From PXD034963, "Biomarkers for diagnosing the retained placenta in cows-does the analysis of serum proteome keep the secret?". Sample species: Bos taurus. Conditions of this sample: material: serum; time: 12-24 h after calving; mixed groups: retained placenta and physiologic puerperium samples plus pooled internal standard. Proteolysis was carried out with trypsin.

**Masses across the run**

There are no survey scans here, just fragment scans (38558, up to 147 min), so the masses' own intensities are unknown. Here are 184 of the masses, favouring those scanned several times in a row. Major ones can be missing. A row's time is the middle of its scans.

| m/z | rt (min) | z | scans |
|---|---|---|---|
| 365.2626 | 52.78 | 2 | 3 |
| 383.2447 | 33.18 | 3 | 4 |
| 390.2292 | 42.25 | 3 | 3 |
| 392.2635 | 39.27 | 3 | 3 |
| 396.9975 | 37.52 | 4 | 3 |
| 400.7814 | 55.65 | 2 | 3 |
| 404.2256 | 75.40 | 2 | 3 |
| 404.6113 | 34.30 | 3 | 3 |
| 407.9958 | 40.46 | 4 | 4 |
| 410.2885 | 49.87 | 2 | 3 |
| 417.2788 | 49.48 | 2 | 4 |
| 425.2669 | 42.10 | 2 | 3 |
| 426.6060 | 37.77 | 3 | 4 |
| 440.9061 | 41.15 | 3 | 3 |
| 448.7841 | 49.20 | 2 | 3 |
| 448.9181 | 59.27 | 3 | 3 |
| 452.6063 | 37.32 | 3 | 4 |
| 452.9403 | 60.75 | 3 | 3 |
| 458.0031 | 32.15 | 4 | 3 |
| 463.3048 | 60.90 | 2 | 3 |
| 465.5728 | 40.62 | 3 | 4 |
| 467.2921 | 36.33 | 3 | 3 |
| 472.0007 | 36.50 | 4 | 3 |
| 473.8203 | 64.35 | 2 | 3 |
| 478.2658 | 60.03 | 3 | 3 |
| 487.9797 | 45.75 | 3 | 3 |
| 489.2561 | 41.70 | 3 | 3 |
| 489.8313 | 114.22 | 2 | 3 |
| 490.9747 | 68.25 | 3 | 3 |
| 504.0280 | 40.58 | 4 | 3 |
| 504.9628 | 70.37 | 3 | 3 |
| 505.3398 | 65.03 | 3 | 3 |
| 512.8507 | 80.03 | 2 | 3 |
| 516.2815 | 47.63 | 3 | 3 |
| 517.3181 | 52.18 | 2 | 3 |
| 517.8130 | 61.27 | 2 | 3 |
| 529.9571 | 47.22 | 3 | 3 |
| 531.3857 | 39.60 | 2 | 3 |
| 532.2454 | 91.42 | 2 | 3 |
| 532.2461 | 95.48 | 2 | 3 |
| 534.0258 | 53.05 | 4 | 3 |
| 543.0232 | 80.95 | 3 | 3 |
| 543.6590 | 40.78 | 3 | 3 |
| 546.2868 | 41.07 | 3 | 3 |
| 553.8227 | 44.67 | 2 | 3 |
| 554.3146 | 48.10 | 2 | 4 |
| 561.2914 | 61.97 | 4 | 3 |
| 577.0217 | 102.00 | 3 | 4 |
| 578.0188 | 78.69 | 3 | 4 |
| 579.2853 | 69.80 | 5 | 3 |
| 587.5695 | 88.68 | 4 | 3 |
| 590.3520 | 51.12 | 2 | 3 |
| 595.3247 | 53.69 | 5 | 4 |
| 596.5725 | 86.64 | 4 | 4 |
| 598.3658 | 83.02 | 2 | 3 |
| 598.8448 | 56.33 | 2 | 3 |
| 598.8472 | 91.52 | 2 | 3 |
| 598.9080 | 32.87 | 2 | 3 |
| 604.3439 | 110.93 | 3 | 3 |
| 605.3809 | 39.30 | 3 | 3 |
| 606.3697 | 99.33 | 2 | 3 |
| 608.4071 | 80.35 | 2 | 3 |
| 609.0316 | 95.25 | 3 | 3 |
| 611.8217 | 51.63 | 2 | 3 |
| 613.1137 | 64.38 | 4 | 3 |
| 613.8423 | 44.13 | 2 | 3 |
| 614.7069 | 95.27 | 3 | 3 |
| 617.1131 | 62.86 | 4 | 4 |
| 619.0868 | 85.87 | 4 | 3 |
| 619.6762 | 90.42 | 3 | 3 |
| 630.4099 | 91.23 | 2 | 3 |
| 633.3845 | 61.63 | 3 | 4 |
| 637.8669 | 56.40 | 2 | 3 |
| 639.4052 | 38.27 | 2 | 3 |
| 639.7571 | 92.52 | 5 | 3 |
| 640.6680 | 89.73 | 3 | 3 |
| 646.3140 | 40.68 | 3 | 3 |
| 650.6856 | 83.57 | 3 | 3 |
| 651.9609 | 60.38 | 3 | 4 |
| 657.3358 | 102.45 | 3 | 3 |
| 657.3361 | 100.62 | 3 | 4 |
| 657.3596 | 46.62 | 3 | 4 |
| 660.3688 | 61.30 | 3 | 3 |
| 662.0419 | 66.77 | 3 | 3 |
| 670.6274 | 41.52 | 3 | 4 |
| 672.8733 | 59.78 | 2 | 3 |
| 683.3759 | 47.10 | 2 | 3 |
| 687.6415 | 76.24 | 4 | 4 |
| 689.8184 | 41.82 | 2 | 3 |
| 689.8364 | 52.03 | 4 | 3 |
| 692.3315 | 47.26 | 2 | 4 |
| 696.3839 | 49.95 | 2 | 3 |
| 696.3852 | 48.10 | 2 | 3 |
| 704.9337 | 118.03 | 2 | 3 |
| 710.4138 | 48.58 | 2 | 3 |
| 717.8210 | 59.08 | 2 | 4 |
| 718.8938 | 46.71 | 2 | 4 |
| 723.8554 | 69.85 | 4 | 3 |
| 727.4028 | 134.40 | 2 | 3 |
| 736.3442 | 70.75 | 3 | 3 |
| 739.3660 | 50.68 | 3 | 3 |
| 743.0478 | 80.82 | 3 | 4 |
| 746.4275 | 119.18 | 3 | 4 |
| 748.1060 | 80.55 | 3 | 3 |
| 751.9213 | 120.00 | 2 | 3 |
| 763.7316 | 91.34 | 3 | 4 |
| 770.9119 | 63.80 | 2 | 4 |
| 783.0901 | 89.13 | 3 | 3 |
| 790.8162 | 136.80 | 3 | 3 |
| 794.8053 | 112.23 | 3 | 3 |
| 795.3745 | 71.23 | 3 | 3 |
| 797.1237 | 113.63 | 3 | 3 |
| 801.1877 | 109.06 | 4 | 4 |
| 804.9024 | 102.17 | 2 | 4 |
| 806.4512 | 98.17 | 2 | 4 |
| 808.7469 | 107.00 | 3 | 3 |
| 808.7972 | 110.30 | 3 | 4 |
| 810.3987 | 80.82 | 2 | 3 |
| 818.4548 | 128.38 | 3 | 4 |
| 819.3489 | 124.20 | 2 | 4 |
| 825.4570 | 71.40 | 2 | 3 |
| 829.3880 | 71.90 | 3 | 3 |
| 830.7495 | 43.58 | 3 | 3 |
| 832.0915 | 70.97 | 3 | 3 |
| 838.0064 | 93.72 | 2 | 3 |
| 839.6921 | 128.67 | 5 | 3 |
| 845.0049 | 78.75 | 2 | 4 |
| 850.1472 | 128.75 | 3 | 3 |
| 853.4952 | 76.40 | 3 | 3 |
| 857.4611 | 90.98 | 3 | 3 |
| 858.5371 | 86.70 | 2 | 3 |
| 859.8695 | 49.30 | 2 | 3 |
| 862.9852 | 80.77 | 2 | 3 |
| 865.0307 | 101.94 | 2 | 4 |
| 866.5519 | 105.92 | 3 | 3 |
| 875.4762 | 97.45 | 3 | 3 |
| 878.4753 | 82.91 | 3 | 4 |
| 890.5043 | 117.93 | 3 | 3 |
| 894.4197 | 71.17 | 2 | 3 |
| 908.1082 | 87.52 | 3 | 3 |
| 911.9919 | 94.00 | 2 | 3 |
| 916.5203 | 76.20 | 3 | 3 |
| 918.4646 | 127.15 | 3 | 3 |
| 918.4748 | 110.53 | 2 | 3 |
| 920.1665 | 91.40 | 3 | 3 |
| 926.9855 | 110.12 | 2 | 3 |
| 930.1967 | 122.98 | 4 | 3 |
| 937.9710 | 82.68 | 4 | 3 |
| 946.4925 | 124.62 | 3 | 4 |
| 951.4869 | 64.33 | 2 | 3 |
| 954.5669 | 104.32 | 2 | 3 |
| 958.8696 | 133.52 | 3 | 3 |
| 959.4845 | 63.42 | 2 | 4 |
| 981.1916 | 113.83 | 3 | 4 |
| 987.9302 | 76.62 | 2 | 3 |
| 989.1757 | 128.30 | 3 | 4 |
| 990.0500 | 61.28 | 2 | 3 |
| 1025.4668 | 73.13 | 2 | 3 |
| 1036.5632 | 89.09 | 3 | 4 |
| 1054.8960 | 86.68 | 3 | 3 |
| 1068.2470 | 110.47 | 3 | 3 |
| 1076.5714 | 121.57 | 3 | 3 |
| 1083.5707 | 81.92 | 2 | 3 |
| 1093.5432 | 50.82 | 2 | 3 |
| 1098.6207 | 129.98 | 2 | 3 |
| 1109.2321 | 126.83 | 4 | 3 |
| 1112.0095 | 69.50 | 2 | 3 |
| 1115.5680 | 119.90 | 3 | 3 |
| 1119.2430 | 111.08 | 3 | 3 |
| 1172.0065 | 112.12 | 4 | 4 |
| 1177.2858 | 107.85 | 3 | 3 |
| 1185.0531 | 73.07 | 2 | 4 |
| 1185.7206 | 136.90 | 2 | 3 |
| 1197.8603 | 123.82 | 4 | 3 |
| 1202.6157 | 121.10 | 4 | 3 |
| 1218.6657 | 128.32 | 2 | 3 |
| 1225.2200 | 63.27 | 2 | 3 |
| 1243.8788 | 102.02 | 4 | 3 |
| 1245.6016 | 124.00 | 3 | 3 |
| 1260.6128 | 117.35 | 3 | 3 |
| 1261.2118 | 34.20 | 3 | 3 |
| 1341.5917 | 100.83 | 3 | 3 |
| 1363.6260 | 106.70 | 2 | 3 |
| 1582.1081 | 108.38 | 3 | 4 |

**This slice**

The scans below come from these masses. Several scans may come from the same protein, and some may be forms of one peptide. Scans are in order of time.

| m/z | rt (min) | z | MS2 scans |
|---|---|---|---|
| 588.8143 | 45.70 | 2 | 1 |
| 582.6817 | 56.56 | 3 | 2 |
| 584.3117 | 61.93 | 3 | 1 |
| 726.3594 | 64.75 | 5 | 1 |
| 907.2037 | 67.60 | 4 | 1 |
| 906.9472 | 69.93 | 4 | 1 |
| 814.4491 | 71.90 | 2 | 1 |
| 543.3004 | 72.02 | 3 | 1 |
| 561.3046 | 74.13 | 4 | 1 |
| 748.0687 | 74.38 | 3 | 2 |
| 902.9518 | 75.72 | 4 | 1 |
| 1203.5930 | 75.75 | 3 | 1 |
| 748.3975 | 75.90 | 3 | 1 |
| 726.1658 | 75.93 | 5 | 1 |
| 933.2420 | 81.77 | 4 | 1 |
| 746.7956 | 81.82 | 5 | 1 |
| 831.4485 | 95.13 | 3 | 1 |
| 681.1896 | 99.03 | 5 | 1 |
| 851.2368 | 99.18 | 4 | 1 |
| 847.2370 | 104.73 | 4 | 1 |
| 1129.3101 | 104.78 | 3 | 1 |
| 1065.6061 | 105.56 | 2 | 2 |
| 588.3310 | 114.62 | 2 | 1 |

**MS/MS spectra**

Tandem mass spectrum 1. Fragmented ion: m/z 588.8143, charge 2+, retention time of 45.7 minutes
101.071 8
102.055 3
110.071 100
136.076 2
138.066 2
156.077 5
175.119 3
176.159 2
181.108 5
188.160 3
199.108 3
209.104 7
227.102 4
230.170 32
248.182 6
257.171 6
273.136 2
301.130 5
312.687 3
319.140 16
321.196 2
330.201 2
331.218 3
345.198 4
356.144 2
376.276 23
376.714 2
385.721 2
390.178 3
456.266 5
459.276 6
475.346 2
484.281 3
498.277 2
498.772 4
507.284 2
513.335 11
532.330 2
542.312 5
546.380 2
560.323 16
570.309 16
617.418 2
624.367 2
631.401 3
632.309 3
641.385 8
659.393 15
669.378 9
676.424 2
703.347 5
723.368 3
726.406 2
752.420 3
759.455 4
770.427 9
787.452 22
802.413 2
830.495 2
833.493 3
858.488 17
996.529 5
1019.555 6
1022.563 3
Suggested sequence: [+229.1629]-TQTVQAHY
Confidence: 0.99
Next best: none
What each peak is: imm. Q (101.071), imm. H (110.071), imm. Y (136.076), int AH-CO (181.108), int AH (209.104), intact tag (230.170), y2-H2O (301.130), y2 (319.140), b1 (331.218), y3 (390.178), b2 (459.276), b7(2+) (498.277), a3 (532.330), b3-H2O (542.312), b3 (560.323), a4 (631.401), b4-H2O (641.385), b4 (659.393), a5 (759.455), b5-NH3 (770.427), b5 (787.452), a6 (830.495), b6 (858.488)

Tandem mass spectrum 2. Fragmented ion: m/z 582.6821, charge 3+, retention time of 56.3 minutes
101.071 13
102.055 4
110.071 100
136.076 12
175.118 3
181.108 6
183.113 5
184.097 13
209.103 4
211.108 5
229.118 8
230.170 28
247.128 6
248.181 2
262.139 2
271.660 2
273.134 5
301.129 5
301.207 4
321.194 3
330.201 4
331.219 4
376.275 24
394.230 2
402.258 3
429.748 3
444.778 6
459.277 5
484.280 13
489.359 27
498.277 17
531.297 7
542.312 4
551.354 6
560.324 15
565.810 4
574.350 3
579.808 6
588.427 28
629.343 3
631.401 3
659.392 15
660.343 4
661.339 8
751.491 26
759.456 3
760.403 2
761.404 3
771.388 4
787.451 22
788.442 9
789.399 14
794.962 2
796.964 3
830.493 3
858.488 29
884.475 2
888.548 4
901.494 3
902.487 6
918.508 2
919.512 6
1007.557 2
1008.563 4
Compared with scan 1, the neutral mass is about 569.41 Da heavier. Recurring here: that scan's b1, b2, b3, b4, b5, b6 and b7(2+). Moved by the same mass: scan 1's y2 to 888.548 (y5 here).
Suggested sequence: [+229.1629]-TQTVQAHYVLK[+229.1629]
Confidence: 0.99
Next best: none
What each peak is: imm. Q (101.071), imm. H (110.071), imm. Y (136.076), int AH-CO (181.108), int AH (209.103), intact tag (230.170), int HY-CO (273.134), int HY (301.129), b1 (331.219), y1 (376.275), y5(2+) (444.778), b2 (459.277), y2 (489.359), b7(2+) (498.277), b3-H2O (542.312), b3 (560.324), b8(2+) (579.808), y3 (588.427), b9(2+) (629.343), a4 (631.401), b4 (659.392), y4 (751.491), a5 (759.456), b5 (787.451), a6 (830.493), b6 (858.488), y5 (888.548)

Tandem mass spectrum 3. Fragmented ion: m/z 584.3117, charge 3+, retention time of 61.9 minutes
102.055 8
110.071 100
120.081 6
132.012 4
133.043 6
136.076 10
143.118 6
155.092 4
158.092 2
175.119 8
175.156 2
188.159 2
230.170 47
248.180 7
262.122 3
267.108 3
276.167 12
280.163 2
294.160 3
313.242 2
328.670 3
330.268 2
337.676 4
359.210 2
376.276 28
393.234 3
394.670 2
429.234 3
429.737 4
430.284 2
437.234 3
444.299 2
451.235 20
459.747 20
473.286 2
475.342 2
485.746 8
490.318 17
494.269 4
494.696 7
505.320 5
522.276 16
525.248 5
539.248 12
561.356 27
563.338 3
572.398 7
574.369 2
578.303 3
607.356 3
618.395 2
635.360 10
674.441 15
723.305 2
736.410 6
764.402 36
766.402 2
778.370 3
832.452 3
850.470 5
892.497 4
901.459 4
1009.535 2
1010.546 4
Suggested sequence: [+229.1629]-YEIEH[+15.9949]C[+57.0215]LANK[+229.1629]
Confidence: 0.65
Next best: something unlisted 0.35
What each peak is: imm. E (102.055), imm. H (110.071), imm. C(cam) (133.043), imm. Y (136.076), intact tag (230.170), y1 (376.276), b1 (393.234), y2 (490.318), y6(2+) (494.269), b2 (522.276), b6(2+) (539.248), y3 (561.356), p-H2O(3+) (578.303), b3 (635.360), y4 (674.441), a4 (736.410), b4 (764.402)

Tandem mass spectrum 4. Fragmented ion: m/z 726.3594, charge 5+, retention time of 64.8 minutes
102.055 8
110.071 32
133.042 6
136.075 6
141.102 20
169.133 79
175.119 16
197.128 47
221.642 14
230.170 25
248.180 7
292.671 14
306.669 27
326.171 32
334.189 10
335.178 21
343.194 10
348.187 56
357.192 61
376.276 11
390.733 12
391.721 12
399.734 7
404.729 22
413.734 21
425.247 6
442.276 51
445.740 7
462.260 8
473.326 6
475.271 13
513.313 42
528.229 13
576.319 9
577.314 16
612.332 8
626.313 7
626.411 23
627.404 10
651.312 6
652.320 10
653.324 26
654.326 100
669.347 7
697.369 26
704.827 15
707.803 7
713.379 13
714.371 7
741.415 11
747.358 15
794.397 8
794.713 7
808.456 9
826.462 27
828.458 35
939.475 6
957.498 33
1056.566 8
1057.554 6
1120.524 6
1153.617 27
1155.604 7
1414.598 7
Suggested sequence: [+229.1629]-SGTHTLPVEQGDMQGHFSM[+15.9949]SVPVESDIAPVAR selected as M+3
Confidence: 0.35
Next best: [+229.1629]-SGTHTLPVEQGDM[+15.9949]QGHFSMSVPVESDIAPVAR selected as M+3 0.35; [+229.1629]-SGTHTLPVEQ[+0.9840]GDMQGHFSM[+15.9949]SVPVESDIAPVAR selected as M+2 0.10; [+229.1629]-SGTHTLPVEQGDMQGH[+15.9949]FSMSVPVESDIAPVAR selected as M+3 0.10
What each peak is (top candidate): imm. E (102.055), imm. H (110.071), int PV-CO (169.133), y1 (175.119), int PV (197.128), y4(2+) (221.642), intact tag (230.170), b4(2+) (306.669), int PVE (326.171), b5-H2O(2+) (348.187), b5(2+) (357.192), b6-H2O(2+) (404.729), b6(2+) (413.734), y4-NH3 (425.247), y4 (442.276), b7(2+) (462.260), b3 (475.271), y5 (513.313), int PVESD (528.229), b9(2+) (576.319), y11(2+) (577.314), b4 (612.332), b5 (713.379), b6-H2O (808.456), b6 (826.462), y8 (828.458), y9 (957.498), y10 (1056.566), y11 (1153.617)

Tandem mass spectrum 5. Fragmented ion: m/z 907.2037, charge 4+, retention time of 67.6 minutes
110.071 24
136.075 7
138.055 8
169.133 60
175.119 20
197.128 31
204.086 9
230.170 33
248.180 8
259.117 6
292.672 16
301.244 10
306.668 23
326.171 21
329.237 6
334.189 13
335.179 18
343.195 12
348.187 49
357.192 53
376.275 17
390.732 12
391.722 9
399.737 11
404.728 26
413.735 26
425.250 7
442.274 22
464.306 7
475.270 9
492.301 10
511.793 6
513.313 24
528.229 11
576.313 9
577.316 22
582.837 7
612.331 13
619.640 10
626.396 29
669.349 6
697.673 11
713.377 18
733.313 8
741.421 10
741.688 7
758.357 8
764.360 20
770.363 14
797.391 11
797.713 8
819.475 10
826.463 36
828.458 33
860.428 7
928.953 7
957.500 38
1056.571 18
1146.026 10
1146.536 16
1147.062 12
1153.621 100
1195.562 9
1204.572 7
Suggested sequence: [+229.1629]-SGTHTLPVEQGDMQGHFSM[+15.9949]SVPVESDIAPVAR selected as M+1
Confidence: 0.40
Next best: [+229.1629]-SGTHTLPVEQGDM[+15.9949]QGHFSMSVPVESDIAPVAR selected as M+1 0.35; [+229.1629]-SGTHTLPVEQGDMQGH[+15.9949]FSMSVPVESDIAPVAR selected as M+1 0.10; something unlisted 0.15
The doubt is over which residue is modified.
What each peak is (top candidate): imm. H (110.071), int PV-CO (169.133), y1 (175.119), int PV (197.128), intact tag (230.170), b4(2+) (306.668), int PVE (326.171), b5-H2O(2+) (348.187), b5(2+) (357.192), b6-H2O(2+) (404.728), b6(2+) (413.735), y4-NH3 (425.250), y4 (442.274), b3 (475.270), b8(2+) (511.793), y5 (513.313), int PVESD (528.229), b9(2+) (576.313), y11(2+) (577.316), b4 (612.331), y6 (626.396), b5 (713.377), y7 (741.421), b6 (826.463), y8 (828.458), y9 (957.500), y10 (1056.571), y11 (1153.621)

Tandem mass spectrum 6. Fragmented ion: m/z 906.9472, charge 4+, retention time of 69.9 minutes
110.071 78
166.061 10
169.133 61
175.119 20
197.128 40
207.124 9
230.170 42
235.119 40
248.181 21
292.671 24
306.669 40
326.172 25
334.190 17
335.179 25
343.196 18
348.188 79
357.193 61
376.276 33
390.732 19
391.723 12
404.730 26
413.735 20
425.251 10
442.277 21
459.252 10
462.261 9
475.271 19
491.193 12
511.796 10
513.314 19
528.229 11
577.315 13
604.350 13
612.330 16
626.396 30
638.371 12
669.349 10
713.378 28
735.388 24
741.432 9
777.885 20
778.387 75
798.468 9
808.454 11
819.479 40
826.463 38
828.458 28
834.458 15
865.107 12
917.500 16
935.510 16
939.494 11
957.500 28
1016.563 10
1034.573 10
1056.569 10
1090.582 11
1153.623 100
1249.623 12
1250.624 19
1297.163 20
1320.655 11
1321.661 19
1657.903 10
Suggested sequence: [+229.1629]-SGTHTLPVEQGDMQGHFSM[+15.9949]SVPVESDIAPVAR
Confidence: 0.45
Next best: [+229.1629]-SGTHTLPVEQGDM[+15.9949]QGHFSMSVPVESDIAPVAR 0.45
The doubt is over which residue is modified.
What each peak is (top candidate): imm. H (110.071), int PV-CO (169.133), y1 (175.119), int PV (197.128), intact tag (230.170), b4(2+) (306.669), int PVE (326.172), b5-H2O(2+) (348.188), b5(2+) (357.193), b6-H2O(2+) (404.730), b6(2+) (413.735), y4-NH3 (425.251), y4 (442.277), b7(2+) (462.261), b3 (475.271), b8(2+) (511.796), y5 (513.314), int PVESD (528.229), y11(2+) (577.315), b4 (612.330), y6 (626.396), b5 (713.378), y7 (741.432), y15-H2O(2+) (778.387), a6 (798.468), b6-H2O (808.454), b6 (826.463), y8 (828.458), y9-H2O (939.494), y9 (957.500), y10 (1056.569), y11 (1153.623)

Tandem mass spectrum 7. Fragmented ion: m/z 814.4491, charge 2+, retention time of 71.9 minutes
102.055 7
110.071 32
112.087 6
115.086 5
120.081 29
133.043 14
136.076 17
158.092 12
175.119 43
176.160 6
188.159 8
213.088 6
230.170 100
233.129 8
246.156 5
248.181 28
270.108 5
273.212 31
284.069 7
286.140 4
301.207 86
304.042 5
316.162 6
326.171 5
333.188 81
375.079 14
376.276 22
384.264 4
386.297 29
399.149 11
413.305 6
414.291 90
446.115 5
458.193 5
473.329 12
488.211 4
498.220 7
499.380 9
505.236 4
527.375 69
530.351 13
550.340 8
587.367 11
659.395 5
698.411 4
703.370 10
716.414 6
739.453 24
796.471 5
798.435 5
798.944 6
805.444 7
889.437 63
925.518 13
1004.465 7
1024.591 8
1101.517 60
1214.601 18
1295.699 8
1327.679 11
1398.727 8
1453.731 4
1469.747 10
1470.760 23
Suggested sequence: [+229.1629]-AILPDGEVVGDSAR
Confidence: 0.99
Next best: none
What each peak is: imm. E (102.055), imm. R-NH3 (112.087), y1-NH3 (158.092), y1 (175.119), int PD (213.088), intact tag (230.170), y2 (246.156), int PDG (270.108), a1 (273.212), int GEV (286.140), b1 (301.207), y3-NH3 (316.162), int LPD (326.171), y3 (333.188), a2 (386.297), int PDGE (399.149), b2 (414.291), y5-NH3 (488.211), int PDGEV (498.220), a3 (499.380), y5 (505.236), b3 (527.375), y7 (703.370), b5 (739.453), b6 (796.471), p-H2O(2+) (805.444), y9 (889.437), b7 (925.518), y10 (1004.465), b8 (1024.591), y11 (1101.517), y12 (1214.601), b11 (1295.699), y13 (1327.679)

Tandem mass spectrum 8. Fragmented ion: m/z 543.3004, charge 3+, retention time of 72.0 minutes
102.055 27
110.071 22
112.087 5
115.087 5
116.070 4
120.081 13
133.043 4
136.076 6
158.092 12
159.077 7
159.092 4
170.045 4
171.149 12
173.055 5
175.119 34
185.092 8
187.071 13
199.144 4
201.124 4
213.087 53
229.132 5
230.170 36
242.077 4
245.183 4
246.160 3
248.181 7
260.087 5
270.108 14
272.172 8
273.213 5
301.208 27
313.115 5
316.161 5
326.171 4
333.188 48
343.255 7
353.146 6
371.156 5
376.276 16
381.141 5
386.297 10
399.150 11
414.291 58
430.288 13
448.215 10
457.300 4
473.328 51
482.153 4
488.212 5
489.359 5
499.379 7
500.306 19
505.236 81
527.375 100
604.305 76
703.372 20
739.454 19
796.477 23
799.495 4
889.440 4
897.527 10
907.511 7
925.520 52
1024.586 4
Same neutral mass as scan 7, in a different charge state and at about the same time. Recurring here: that scan's b6, b7, b8, y1, y3, y5, y7 and y9.
Suggested sequence: [+229.1629]-AILPDGEVVGDSAR
Confidence: 0.99
Next best: none
What each peak is: imm. E (102.055), imm. R-NH3 (112.087), y1-NH3 (158.092), int SA (159.077), int VV-CO (171.149), int DG (173.055), y1 (175.119), int PD-CO (185.092), int GE (187.071), int VV (199.144), int PD (213.087), y2-NH3 (229.132), intact tag (230.170), int GDS-H2O (242.077), int GDS (260.087), int PDG (270.108), a1 (273.213), b1 (301.208), y3-NH3 (316.161), int LPD (326.171), y3 (333.188), a2 (386.297), int PDGE (399.150), b2 (414.291), y4 (448.215), y5-NH3 (488.212), a3 (499.379), y5 (505.236), b3 (527.375), y6 (604.305), y7 (703.372), b5 (739.454), b6 (796.477), y9 (889.440), a7 (897.527), b7-H2O (907.511), b7 (925.520), b8 (1024.586)

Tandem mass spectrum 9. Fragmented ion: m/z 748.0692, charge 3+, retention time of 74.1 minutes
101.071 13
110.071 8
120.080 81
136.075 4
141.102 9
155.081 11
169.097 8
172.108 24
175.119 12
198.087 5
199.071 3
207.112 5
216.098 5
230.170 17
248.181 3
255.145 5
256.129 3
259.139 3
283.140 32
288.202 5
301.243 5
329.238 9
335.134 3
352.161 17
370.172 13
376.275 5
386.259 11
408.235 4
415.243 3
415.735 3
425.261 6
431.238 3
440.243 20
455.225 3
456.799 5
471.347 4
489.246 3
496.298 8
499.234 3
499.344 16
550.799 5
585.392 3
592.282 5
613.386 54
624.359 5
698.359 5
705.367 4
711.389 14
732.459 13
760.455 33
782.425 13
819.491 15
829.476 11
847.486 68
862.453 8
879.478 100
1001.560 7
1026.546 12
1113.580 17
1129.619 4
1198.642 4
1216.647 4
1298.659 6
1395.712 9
Suggested sequence: [+229.1629]-VGLNFSPGQSFPASQAHLR
Confidence: 0.99
Next best: none
What each peak is: imm. Q (101.071), imm. H (110.071), imm. F (120.080), int PA-CO (141.102), int PG (155.081), int PA (169.097), y1 (175.119), int QS-H2O (198.087), int QS (216.098), intact tag (230.170), int PAS (256.129), int PGQ (283.140), y2 (288.202), a1 (301.243), b1 (329.238), int SPGQ (370.172), b2 (386.259), y3-NH3 (408.235), y3 (425.261), y8-H2O(2+) (431.238), y8(2+) (440.243), int PASQA (455.225), a3 (471.347), y4 (496.298), b3 (499.344), a4 (585.392), int PASQAH (592.282), b4 (613.386), y5 (624.359), y13(2+) (698.359), y6 (711.389), a5 (732.459), b5 (760.455), y7 (782.425), a6 (819.491), b6-H2O (829.476), b6 (847.486), y8-NH3 (862.453), y8 (879.478), b8 (1001.560), y9 (1026.546), y10 (1113.580), b9 (1129.619), b10-H2O (1198.642), b10 (1216.647), y12 (1298.659), y13 (1395.712)

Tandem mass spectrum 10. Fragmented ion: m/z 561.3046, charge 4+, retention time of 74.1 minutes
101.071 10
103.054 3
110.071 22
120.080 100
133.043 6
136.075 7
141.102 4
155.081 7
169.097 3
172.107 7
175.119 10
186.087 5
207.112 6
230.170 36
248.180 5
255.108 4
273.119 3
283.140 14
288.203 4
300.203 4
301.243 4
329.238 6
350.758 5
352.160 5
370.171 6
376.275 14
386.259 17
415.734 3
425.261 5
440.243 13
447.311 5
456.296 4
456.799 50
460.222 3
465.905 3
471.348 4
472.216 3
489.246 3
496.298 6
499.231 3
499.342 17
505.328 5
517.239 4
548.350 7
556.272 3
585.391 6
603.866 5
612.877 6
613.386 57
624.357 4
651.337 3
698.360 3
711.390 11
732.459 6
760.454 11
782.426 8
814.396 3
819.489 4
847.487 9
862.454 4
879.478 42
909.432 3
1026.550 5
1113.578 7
Same neutral mass as scan 9, in a different charge state and at about the same time. The peaks in common include scan 9's y5, y6, y7, y8, y8(2+), y9, y10 and y13(2+).
Suggested sequence: [+229.1629]-VGLNFSPGQSFPASQAHLR
Confidence: 0.99
Next best: none
What each peak is: imm. Q (101.071), imm. H (110.071), imm. F (120.080), int PA-CO (141.102), int PG (155.081), int PA (169.097), y1 (175.119), int GQ (186.087), intact tag (230.170), int GQS-H2O (255.108), int GQS (273.119), int PGQ (283.140), y2 (288.203), a1 (301.243), b1 (329.238), int SPGQ (370.171), b2 (386.259), y3 (425.261), y8(2+) (440.243), int QSFP (460.222), y13(3+) (465.905), a3 (471.348), y4 (496.298), b3 (499.342), int PGQSF (517.239), a4 (585.391), b4 (613.386), y5 (624.357), y13(2+) (698.360), y6 (711.390), a5 (732.459), b5 (760.454), y7 (782.426), a6 (819.489), b6 (847.487), y8-NH3 (862.454), y8 (879.478), y9 (1026.550), y10 (1113.578)

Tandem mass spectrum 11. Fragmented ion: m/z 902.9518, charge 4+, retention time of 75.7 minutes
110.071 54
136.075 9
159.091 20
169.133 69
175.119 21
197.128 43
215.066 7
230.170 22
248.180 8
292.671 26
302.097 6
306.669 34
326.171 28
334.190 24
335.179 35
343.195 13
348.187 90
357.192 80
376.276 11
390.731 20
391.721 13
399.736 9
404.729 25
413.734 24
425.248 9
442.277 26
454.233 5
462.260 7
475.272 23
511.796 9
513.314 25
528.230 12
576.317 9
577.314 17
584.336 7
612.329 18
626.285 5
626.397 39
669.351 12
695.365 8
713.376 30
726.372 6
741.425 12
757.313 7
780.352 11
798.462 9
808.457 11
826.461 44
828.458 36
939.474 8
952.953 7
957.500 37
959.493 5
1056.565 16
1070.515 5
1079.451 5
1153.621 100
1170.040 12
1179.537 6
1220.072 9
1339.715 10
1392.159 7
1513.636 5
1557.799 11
Suggested sequence: [+229.1629]-SGTHTLPVEQGDMQGHFSMSVPVESDIAPVAR
Confidence: 0.99
Next best: none
What each peak is: imm. H (110.071), int PV-CO (169.133), y1 (175.119), int PV (197.128), intact tag (230.170), b4(2+) (306.669), int PVE (326.171), b5-H2O(2+) (348.187), b5(2+) (357.192), b6-H2O(2+) (404.729), b6(2+) (413.734), y4-NH3 (425.248), y4 (442.277), b7(2+) (462.260), b3 (475.272), b8(2+) (511.796), y5 (513.314), int PVESD (528.230), b9(2+) (576.317), y11(2+) (577.314), a4 (584.336), b4 (612.329), y6 (626.397), b5-H2O (695.365), b5 (713.376), b12(2+) (726.372), y7 (741.425), a6 (798.462), b6-H2O (808.457), b6 (826.461), y8 (828.458), b16(2+) (952.953), y9 (957.500), y10 (1056.565), y20-H2O(2+) (1070.515), y11 (1153.621), b20-H2O(2+) (1170.040), b21-NH3(2+) (1220.072), y13 (1339.715), y26(2+) (1392.159), y15 (1557.799)

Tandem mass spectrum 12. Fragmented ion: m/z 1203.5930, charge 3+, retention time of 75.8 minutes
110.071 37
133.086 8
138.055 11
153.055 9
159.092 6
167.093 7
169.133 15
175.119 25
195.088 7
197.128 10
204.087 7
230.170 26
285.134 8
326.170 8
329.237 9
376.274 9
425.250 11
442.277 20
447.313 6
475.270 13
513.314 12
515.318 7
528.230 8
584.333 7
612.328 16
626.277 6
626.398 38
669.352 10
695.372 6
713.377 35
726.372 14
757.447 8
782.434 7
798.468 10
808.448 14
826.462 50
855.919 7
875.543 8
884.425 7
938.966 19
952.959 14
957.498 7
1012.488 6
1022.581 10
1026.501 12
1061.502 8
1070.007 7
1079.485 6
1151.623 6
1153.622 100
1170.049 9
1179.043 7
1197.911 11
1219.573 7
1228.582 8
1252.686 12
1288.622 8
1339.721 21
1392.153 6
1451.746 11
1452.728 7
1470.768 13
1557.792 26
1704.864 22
The same neutral mass as scan 11, at another charge and at about the same time. Recurring here: scan 11's y4, y5, y6, y9, y11, y13, y15 and y26(2+).
Suggested sequence: [+229.1629]-SGTHTLPVEQGDMQGHFSMSVPVESDIAPVAR
Confidence: 0.99
Next best: none
What each peak is: imm. H (110.071), int GH-CO (167.093), int PV-CO (169.133), y1 (175.119), int GH (195.088), int PV (197.128), intact tag (230.170), int HF (285.134), int PVE (326.170), y4-NH3 (425.250), y4 (442.277), b3 (475.270), y5 (513.314), int PVESD (528.230), a4 (584.333), b4 (612.328), int PVEQGD (626.277), y6 (626.398), b5-H2O (695.372), b5 (713.377), b12(2+) (726.372), a6 (798.468), b6-H2O (808.448), b6 (826.462), b14(2+) (855.919), b15(2+) (884.425), b16(2+) (952.959), y9 (957.498), b8 (1022.581), b17(2+) (1026.501), b18-NH3(2+) (1061.502), b18(2+) (1070.007), b9 (1151.623), y11 (1153.622), b20-H2O(2+) (1170.049), b20(2+) (1179.043), p-NH3(3+) (1197.911), b21-H2O(2+) (1219.573), b21(2+) (1228.582), y12 (1252.686), y13 (1339.721), y26(2+) (1392.153), y14 (1470.768), y15 (1557.792), y16 (1704.864)

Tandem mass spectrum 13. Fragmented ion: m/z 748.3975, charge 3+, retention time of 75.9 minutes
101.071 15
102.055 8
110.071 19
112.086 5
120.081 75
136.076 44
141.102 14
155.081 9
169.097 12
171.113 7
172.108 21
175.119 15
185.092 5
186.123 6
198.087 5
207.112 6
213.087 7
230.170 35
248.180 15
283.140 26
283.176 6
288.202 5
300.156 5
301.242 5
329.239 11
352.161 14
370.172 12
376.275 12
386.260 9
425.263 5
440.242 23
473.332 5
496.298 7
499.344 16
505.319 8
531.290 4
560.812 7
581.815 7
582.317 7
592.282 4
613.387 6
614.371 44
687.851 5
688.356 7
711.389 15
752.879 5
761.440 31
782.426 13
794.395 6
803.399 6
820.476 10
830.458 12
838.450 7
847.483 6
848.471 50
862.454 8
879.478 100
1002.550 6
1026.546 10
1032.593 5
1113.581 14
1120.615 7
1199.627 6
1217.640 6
Against scan 10, the neutral mass is about 0.98 Da heavier. The peaks in common include that scan's y3, y4, y6, y7, y8, y8(2+), y9 and y10. Moved by the same mass: scan 10's b4 to 614.371, b5 to 761.440, b6 to 848.471.
Suggested sequence: [+229.1629]-VGLN[+0.9840]FSPGQSFPASQAHLR
Confidence: 0.99
Next best: none
What each peak is: imm. Q (101.071), imm. H (110.071), imm. R-NH3 (112.086), imm. F (120.081), int PA-CO (141.102), int PG (155.081), int PA (169.097), int GL (171.113), y1 (175.119), int SP (185.092), intact tag (230.170), int PGQ (283.140), y2 (288.202), a1 (301.242), b1 (329.239), int SPGQ (370.172), b2 (386.260), y3 (425.263), y8(2+) (440.242), y4 (496.298), b3 (499.344), int PASQAH (592.282), b4 (614.371), y6 (711.389), b5 (761.440), y7 (782.426), a6 (820.476), b6-H2O (830.458), b6 (848.471), y8-NH3 (862.454), y8 (879.478), b8 (1002.550), y9 (1026.546), y10 (1113.581), b10-H2O (1199.627), b10 (1217.640)

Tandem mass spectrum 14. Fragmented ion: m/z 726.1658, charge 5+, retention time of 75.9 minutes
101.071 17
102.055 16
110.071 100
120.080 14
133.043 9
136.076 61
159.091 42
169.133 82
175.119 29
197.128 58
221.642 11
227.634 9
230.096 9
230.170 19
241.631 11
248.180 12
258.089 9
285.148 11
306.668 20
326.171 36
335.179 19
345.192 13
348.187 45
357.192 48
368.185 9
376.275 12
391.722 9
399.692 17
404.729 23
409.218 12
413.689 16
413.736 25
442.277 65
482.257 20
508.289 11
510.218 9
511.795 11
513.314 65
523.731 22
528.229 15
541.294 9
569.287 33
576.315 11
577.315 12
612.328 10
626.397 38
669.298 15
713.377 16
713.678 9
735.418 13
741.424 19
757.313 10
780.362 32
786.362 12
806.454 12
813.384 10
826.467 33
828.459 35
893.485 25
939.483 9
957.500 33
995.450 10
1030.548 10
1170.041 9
Suggested sequence: [+229.1629]-SGTHTLPVEQGDMQGHFSM[+15.9949]SVPVESDIAPVAR selected as M+2
Confidence: 0.40
Next best: [+229.1629]-SGTHTLPVEQGDM[+15.9949]QGHFSMSVPVESDIAPVAR selected as M+2 0.40; [+229.1629]-SGTHTLPVEQGDMQGH[+15.9949]FSMSVPVESDIAPVAR selected as M+2 0.10; something unlisted 0.10
The doubt is over which residue is modified.
What each peak is (top candidate): imm. Q (101.071), imm. E (102.055), imm. H (110.071), imm. F (120.080), int PV-CO (169.133), y1 (175.119), int PV (197.128), y4(2+) (221.642), intact tag (230.170), b4(2+) (306.668), int PVE (326.171), b5-H2O(2+) (348.187), b5(2+) (357.192), b6-H2O(2+) (404.729), b6(2+) (413.736), y4 (442.277), b8(2+) (511.795), y5 (513.314), int PVESD (528.229), b9(2+) (576.315), y11(2+) (577.315), b4 (612.328), y6 (626.397), b5 (713.377), b18(3+) (713.678), y7 (741.424), b6 (826.467), y8 (828.459), y9-H2O (939.483), y9 (957.500)

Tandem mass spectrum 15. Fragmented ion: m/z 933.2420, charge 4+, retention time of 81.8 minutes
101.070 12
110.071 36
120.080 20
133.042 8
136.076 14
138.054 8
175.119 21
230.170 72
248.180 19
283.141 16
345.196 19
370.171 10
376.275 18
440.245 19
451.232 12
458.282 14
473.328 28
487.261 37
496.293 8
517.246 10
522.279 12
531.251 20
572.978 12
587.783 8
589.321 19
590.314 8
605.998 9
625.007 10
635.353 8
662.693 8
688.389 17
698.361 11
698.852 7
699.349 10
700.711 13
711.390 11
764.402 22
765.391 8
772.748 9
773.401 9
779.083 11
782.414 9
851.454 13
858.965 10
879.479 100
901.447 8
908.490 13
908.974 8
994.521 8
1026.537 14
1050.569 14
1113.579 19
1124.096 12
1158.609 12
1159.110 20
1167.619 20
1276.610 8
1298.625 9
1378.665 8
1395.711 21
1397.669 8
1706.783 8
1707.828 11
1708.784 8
Suggested sequence: [+229.1629]-YEIEHC[+57.0215]LANK[+229.1629]VGLNFSPGQSFPASQAHLR selected as M+1
Confidence: 0.99
Next best: none
What each peak is: imm. Q (101.070), imm. H (110.071), imm. F (120.080), imm. C(cam) (133.042), imm. Y (136.076), y1 (175.119), intact tag (230.170), int PGQ (283.141), int SPGQ (370.171), y8(2+) (440.245), b5(2+) (451.232), y4 (496.293), b2 (522.279), b6(2+) (531.251), b10(3+) (572.978), b7(2+) (587.783), b11(3+) (605.998), b12(3+) (625.007), b3 (635.353), b13(3+) (662.693), y13(2+) (698.361), b14(3+) (700.711), y6 (711.390), b4 (764.402), y7-NH3 (765.391), y7 (782.414), b10(2+) (858.965), y8 (879.479), b5 (901.447), b11(2+) (908.490), y9 (1026.537), b14(2+) (1050.569), y10 (1113.579), b15(2+) (1124.096), b16-H2O(2+) (1158.609), b16-NH3(2+) (1159.110), b16(2+) (1167.619), y13-NH3 (1378.665), y13 (1395.711)

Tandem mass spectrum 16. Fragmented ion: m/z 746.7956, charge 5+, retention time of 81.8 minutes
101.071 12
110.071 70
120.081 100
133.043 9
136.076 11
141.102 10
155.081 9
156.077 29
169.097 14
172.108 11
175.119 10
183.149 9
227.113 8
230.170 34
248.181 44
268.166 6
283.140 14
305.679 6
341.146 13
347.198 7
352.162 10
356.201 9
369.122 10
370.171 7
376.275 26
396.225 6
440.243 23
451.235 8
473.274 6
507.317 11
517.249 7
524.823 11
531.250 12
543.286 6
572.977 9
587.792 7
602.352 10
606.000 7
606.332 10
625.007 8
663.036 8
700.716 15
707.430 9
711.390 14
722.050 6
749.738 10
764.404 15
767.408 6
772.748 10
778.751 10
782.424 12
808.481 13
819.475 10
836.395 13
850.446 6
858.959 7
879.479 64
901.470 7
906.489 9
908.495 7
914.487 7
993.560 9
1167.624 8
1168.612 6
Suggested sequence: [+229.1629]-YEIEHC[+57.0215]LANK[+229.1629]VGLNFSPGQSFPASQAHLR selected as M+1
Confidence: 0.98
Next best: none
What each peak is: imm. Q (101.071), imm. H (110.071), imm. F (120.081), imm. C(cam) (133.043), imm. Y (136.076), int PA-CO (141.102), int PG (155.081), int PA (169.097), y1 (175.119), intact tag (230.170), int PGQ (283.140), y6-H2O(2+) (347.198), y6(2+) (356.201), int SPGQ (370.171), y8(2+) (440.243), b5(2+) (451.235), b6(2+) (531.250), b10(3+) (572.977), b7(2+) (587.792), b11(3+) (606.000), b11(3+) iso1 (606.332), b12(3+) (625.007), b14(3+) (700.716), y6 (711.390), b15(3+) (749.738), b4 (764.404), b16(3+) (778.751), y7 (782.424), b10-NH3(2+) (850.446), b10(2+) (858.959), y8 (879.479), b5 (901.470), b11(2+) (908.495), b16(2+) (1167.624)

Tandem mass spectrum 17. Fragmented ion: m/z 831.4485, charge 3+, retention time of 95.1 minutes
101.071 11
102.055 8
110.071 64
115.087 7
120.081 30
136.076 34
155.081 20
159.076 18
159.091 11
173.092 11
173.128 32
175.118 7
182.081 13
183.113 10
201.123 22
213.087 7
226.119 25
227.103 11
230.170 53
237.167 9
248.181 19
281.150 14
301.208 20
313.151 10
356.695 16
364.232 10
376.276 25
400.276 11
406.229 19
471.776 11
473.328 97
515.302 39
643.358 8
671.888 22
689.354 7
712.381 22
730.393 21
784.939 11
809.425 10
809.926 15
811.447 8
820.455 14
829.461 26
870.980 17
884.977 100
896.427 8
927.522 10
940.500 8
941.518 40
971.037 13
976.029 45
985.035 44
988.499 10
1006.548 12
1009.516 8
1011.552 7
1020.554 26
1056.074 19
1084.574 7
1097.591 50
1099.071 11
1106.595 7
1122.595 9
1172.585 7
Suggested sequence: [+229.1629]-AVDQSVLLMRPEAELSAATVY
Confidence: 0.99
Next best: none
What each peak is: imm. Q (101.071), imm. E (102.055), imm. Y (136.076), int AT-H2O (155.081), int SA (159.076), int AT (173.092), int LS-CO (173.128), y1 (182.081), int LS-H2O (183.113), int LS (201.123), int PE (227.103), intact tag (230.170), y2 (281.150), b1 (301.208), b2 (400.276), b3 (515.302), b4 (643.358), b10(2+) (671.888), b5-H2O (712.381), b5 (730.393), b12(2+) (784.939), b6-H2O (811.447), b13(2+) (820.455), b6 (829.461), b14(2+) (884.977), b15(2+) (941.518), b16-H2O(2+) (976.029), b16(2+) (985.035), b17-H2O(2+) (1011.552), b17(2+) (1020.554), b18(2+) (1056.074), b19-H2O(2+) (1097.591), b19(2+) (1106.595)

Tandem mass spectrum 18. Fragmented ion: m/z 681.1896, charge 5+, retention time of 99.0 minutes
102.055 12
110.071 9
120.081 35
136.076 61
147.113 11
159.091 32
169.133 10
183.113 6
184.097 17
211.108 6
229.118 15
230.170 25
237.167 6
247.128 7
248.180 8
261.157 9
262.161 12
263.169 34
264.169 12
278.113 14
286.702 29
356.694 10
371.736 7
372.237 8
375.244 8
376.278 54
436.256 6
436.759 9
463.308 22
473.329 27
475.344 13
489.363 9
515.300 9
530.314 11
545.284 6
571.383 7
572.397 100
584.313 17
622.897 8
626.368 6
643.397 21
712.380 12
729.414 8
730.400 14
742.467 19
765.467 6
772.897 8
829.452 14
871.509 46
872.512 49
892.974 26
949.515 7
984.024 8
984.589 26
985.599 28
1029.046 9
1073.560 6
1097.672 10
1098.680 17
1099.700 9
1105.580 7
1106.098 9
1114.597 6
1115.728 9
Relative to scan 17, the neutral mass is about 909.59 Da heavier. Shared peaks include that scan's b3, b5 and b6.
Suggested sequence: [+229.1629]-AVDQSVLLM[+15.9949]RPEAELSAATVYNLLPVK[+229.1629]
Confidence: 0.90
Next best: none
What each peak is: imm. E (102.055), imm. Y (136.076), intact tag (230.170), y3(2+) (286.702), y1 (376.278), y2 (475.344), b3 (515.300), int LLM[+15.9949]R (530.314), y3 (572.397), b5-H2O (712.380), b5 (730.400), b6 (829.452), b14(2+) (892.974), b15(2+) (949.515), b16-H2O(2+) (984.024), b19-H2O(2+) (1105.580), b19(2+) (1114.597)

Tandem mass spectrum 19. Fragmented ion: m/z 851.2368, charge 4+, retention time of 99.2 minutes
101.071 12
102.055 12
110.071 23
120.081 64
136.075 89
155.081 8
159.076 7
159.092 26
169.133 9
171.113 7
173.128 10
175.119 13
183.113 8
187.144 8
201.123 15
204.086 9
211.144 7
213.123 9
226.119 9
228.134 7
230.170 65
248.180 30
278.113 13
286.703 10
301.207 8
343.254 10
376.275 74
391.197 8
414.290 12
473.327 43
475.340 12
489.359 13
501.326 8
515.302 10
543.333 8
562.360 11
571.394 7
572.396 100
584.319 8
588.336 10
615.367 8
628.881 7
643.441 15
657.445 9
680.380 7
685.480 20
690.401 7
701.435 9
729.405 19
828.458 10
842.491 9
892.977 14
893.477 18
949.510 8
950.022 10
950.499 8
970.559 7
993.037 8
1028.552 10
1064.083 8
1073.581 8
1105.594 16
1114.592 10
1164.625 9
Same neutral mass as scan 18, at another charge and at about the same time. Recurring here: scan 18's b3, b14(2+), b15(2+), b19(2+), y1, y2, y3 and y3(2+).
Suggested sequence: [+229.1629]-AVDQSVLLM[+15.9949]RPEAELSAATVYNLLPVK[+229.1629]
Confidence: 0.98
Next best: none
What each peak is: imm. Q (101.071), imm. E (102.055), imm. Y (136.075), intact tag (230.170), y3(2+) (286.703), b1 (301.207), y1 (376.275), int YNL (391.197), y2 (475.340), b3 (515.302), y3 (572.396), y4 (685.480), b13(2+) (828.458), b14(2+) (892.977), b14(2+) iso1 (893.477), b15(2+) (949.510), b16(2+) (993.037), b17(2+) (1028.552), b18(2+) (1064.083), b19-H2O(2+) (1105.594), b19(2+) (1114.592)

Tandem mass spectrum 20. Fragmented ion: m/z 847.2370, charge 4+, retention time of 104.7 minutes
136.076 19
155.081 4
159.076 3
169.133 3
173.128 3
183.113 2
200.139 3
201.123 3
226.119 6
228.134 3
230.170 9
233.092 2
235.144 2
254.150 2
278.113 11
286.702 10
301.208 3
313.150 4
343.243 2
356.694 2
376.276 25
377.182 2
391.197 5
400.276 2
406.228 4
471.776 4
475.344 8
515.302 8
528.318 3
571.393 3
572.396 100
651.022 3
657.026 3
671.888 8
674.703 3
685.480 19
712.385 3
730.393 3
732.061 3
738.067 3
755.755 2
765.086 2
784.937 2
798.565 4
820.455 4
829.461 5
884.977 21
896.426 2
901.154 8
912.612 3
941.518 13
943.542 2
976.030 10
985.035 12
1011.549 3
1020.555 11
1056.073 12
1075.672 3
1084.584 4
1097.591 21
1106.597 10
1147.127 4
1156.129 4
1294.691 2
Compared with scan 18, this peptide measures about 15.99 Da lighter. The peaks in common include that scan's b3, b5, b6, y1, y2, y3 and y3(2+). Moved by the same mass, divided by the ion's charge: scan 18's b14(2+) to 884.977, b15(2+) to 941.518, b19(2+) to 1106.597.
Suggested sequence: [+229.1629]-AVDQSVLLMRPEAELSAATVYNLLPVK[+229.1629]
Confidence: 0.99
Next best: none
What each peak is: imm. Y (136.076), int SA (159.076), int LS-CO (173.128), int LS-H2O (183.113), int NL-CO (200.139), int LS (201.123), int NL (228.134), intact tag (230.170), int YN (278.113), y3(2+) (286.702), b1 (301.208), y4(2+) (343.243), y1 (376.276), int VYN (377.182), int YNL (391.197), b2 (400.276), y2 (475.344), b3 (515.302), y3 (572.396), b10(2+) (671.888), y4 (685.480), b5-H2O (712.385), b5 (730.393), b12(2+) (784.937), y5 (798.565), b13(2+) (820.455), b6 (829.461), b14(2+) (884.977), y6 (912.612), b15(2+) (941.518), b16-H2O(2+) (976.030), b16(2+) (985.035), b17-H2O(2+) (1011.549), b17(2+) (1020.555), b18(2+) (1056.073), y7 (1075.672), b19-H2O(2+) (1097.591), b19(2+) (1106.597), b20-H2O(2+) (1147.127), b20(2+) (1156.129), b22(2+) (1294.691)

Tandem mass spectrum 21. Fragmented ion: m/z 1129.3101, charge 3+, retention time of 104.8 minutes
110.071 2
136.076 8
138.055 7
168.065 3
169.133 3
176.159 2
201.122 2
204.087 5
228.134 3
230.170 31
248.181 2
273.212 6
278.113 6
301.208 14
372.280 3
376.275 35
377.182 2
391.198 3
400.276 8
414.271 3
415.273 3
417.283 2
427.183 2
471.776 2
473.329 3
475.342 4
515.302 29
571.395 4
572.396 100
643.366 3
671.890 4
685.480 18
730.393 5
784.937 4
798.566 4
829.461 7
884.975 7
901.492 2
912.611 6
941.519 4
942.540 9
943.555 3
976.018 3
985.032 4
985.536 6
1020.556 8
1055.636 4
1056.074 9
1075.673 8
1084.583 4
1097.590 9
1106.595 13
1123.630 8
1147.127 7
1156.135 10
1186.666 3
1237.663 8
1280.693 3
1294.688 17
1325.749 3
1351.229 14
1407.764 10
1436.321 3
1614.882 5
Same neutral mass as scan 20, in a different charge state and at about the same time. Recurring here: that scan's b22(2+), y1, y2, y3, y4, y5, y6 and y7.
Suggested sequence: [+229.1629]-AVDQSVLLMRPEAELSAATVYNLLPVK[+229.1629]
Confidence: 0.99
Next best: none
What each peak is: imm. Y (136.076), int LS (201.122), int NL (228.134), intact tag (230.170), a1 (273.212), int YN (278.113), b1 (301.208), a2 (372.280), y1 (376.275), int VYN (377.182), int YNL (391.198), b2 (400.276), int PEAE (427.183), y2 (475.342), b3 (515.302), y3 (572.396), b4 (643.366), b10(2+) (671.890), y4 (685.480), b5 (730.393), b12(2+) (784.937), y5 (798.566), b6 (829.461), b14(2+) (884.975), y6 (912.611), b15(2+) (941.519), b7 (942.540), b16(2+) (985.032), b16(2+) iso1 (985.536), b17(2+) (1020.556), b8 (1055.636), b18(2+) (1056.074), y7 (1075.673), b19-H2O(2+) (1097.590), b19(2+) (1106.595), p-NH3(3+) (1123.630), b20-H2O(2+) (1147.127), b20(2+) (1156.135), b9 (1186.666), b21(2+) (1237.663), b22(2+) (1294.688), b10-NH3 (1325.749), b23(2+) (1351.229), b24(2+) (1407.764), y24(2+) (1436.321)

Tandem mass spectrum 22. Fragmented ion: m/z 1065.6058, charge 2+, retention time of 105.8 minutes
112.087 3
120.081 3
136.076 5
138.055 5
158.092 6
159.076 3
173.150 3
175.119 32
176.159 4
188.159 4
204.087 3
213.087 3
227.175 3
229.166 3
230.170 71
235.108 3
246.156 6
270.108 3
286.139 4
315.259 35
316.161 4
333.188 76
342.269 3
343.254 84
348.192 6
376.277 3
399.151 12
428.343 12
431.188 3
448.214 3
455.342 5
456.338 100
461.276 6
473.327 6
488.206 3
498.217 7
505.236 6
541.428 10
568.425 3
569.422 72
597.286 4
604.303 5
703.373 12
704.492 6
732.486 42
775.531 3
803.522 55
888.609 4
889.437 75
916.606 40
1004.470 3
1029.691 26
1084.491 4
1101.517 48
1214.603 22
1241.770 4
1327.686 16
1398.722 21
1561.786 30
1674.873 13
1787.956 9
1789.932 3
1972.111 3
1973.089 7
Relative to scan 7, the neutral mass is about 502.31 Da heavier. Recurring here: scan 7's y3, y5, y7, y9, y10, y11, y12 and y13. Shifted by that mass: scan 7's b1 to 803.522 (b5 here), b2 to 916.606 (b6 here), b3 to 1029.691 (b7 here), b5 to 1241.770 (b9 here).
Suggested sequence: [+229.1629]-LLIYAILPDGEVVGDSAR
Confidence: 0.99
Next best: none
What each peak is: imm. R-NH3 (112.087), imm. Y (136.076), y1-NH3 (158.092), int SA (159.076), y1 (175.119), int PD (213.087), int LI (227.175), intact tag (230.170), int YA (235.108), y2 (246.156), int PDG (270.108), int GEV (286.139), a1 (315.259), y3-NH3 (316.161), y3 (333.188), b1 (343.254), int IYA (348.192), int PDGE (399.151), a2 (428.343), y4-NH3 (431.188), y4 (448.214), b2 (456.338), int LIYA (461.276), y5-NH3 (488.206), int PDGEV (498.217), y5 (505.236), a3 (541.428), b3 (569.422), int PDGEVV (597.286), y6 (604.303), y7 (703.373), a4 (704.492), b4 (732.486), a5 (775.531), b5 (803.522), a6 (888.609), y9 (889.437), b6 (916.606), y10 (1004.470), b7 (1029.691), y11-NH3 (1084.491), y11 (1101.517), y12 (1214.603), b9 (1241.770), y13 (1327.686), y14 (1398.722), y15 (1561.786), y16 (1674.873), y17 (1787.956)

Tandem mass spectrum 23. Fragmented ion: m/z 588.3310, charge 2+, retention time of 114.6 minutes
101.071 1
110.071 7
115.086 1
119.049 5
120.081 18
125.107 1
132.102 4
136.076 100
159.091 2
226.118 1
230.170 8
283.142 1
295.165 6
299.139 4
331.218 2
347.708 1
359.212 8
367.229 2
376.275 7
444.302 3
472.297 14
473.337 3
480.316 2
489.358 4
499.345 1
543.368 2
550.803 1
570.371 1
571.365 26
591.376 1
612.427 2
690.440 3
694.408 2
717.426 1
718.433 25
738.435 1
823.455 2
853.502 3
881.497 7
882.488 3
Suggested sequence: [+229.1629]-ELVFYYL
Confidence: 0.98
Next best: none
What each peak is: imm. F (120.081), y1 (132.102), imm. Y (136.076), intact tag (230.170), y2 (295.165), a1 (331.218), b1 (359.212), a2 (444.302), b2 (472.297), a3 (543.368), b3 (571.365), a4 (690.440), b4 (718.433), a5 (853.502), b5 (881.497)

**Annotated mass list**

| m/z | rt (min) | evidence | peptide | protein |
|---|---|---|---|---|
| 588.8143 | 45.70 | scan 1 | [+229.1629]-TQTVQAHY | A2M |
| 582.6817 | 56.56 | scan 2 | [+229.1629]-TQTVQAHYVLK[+229.1629] | A2M |
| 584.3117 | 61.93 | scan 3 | [+229.1629]-YEIEH[+15.9949]C[+57.0215]LANK[+229.1629] (uncertain) | A2M, if the peptide is right |
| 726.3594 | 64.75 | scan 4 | [+229.1629]-SGTHTLPVEQGDMQGHFSM[+15.9949]SVPVESDIAPVAR selected as M+3 (modification uncertain) | A2M |
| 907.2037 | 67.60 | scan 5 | [+229.1629]-SGTHTLPVEQGDMQGHFSM[+15.9949]SVPVESDIAPVAR selected as M+1 (site uncertain) | A2M |
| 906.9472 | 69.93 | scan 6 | [+229.1629]-SGTHTLPVEQGDMQGHFSM[+15.9949]SVPVESDIAPVAR (site uncertain) | A2M |
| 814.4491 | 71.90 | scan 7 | [+229.1629]-AILPDGEVVGDSAR | A2M |
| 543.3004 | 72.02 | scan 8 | [+229.1629]-AILPDGEVVGDSAR | A2M |
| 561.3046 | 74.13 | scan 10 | [+229.1629]-VGLNFSPGQSFPASQAHLR | A2M |
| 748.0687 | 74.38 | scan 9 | [+229.1629]-VGLNFSPGQSFPASQAHLR | A2M |
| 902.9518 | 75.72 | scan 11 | [+229.1629]-SGTHTLPVEQGDMQGHFSMSVPVESDIAPVAR | A2M |
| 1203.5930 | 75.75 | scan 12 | [+229.1629]-SGTHTLPVEQGDMQGHFSMSVPVESDIAPVAR | A2M |
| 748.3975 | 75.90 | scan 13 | [+229.1629]-VGLN[+0.9840]FSPGQSFPASQAHLR | A2M |
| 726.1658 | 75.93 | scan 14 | [+229.1629]-SGTHTLPVEQGDMQGHFSM[+15.9949]SVPVESDIAPVAR selected as M+2 (site uncertain) | A2M |
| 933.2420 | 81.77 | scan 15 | [+229.1629]-YEIEHC[+57.0215]LANK[+229.1629]VGLNFSPGQSFPASQAHLR selected as M+1 | A2M |
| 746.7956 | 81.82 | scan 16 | [+229.1629]-YEIEHC[+57.0215]LANK[+229.1629]VGLNFSPGQSFPASQAHLR selected as M+1 | A2M |
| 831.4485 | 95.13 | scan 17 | [+229.1629]-AVDQSVLLMRPEAELSAATVY | A2M |
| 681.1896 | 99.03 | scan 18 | [+229.1629]-AVDQSVLLM[+15.9949]RPEAELSAATVYNLLPVK[+229.1629] | A2M |
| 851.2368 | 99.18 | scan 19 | [+229.1629]-AVDQSVLLM[+15.9949]RPEAELSAATVYNLLPVK[+229.1629] | A2M |
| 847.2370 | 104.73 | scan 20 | [+229.1629]-AVDQSVLLMRPEAELSAATVYNLLPVK[+229.1629] | A2M |
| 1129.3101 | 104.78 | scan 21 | [+229.1629]-AVDQSVLLMRPEAELSAATVYNLLPVK[+229.1629] | A2M |
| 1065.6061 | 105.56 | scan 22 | [+229.1629]-LLIYAILPDGEVVGDSAR | A2M |
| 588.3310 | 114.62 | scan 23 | [+229.1629]-ELVFYYL | A2M |

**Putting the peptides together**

- Scans 1, 2, 4, 5, 6, 7, 8, 9, 10, 11, 12, 13, 14, 15, 16, 17, 18, 19, 20, 21, 22 and 23: 10 peptides of Alpha-2-macroglobulin (A2M, Q7SIH1). These scans cover residues 473-483, 492-498, 508-586 and 599-625 of its 1510 residues. Scan 3 may belong here too.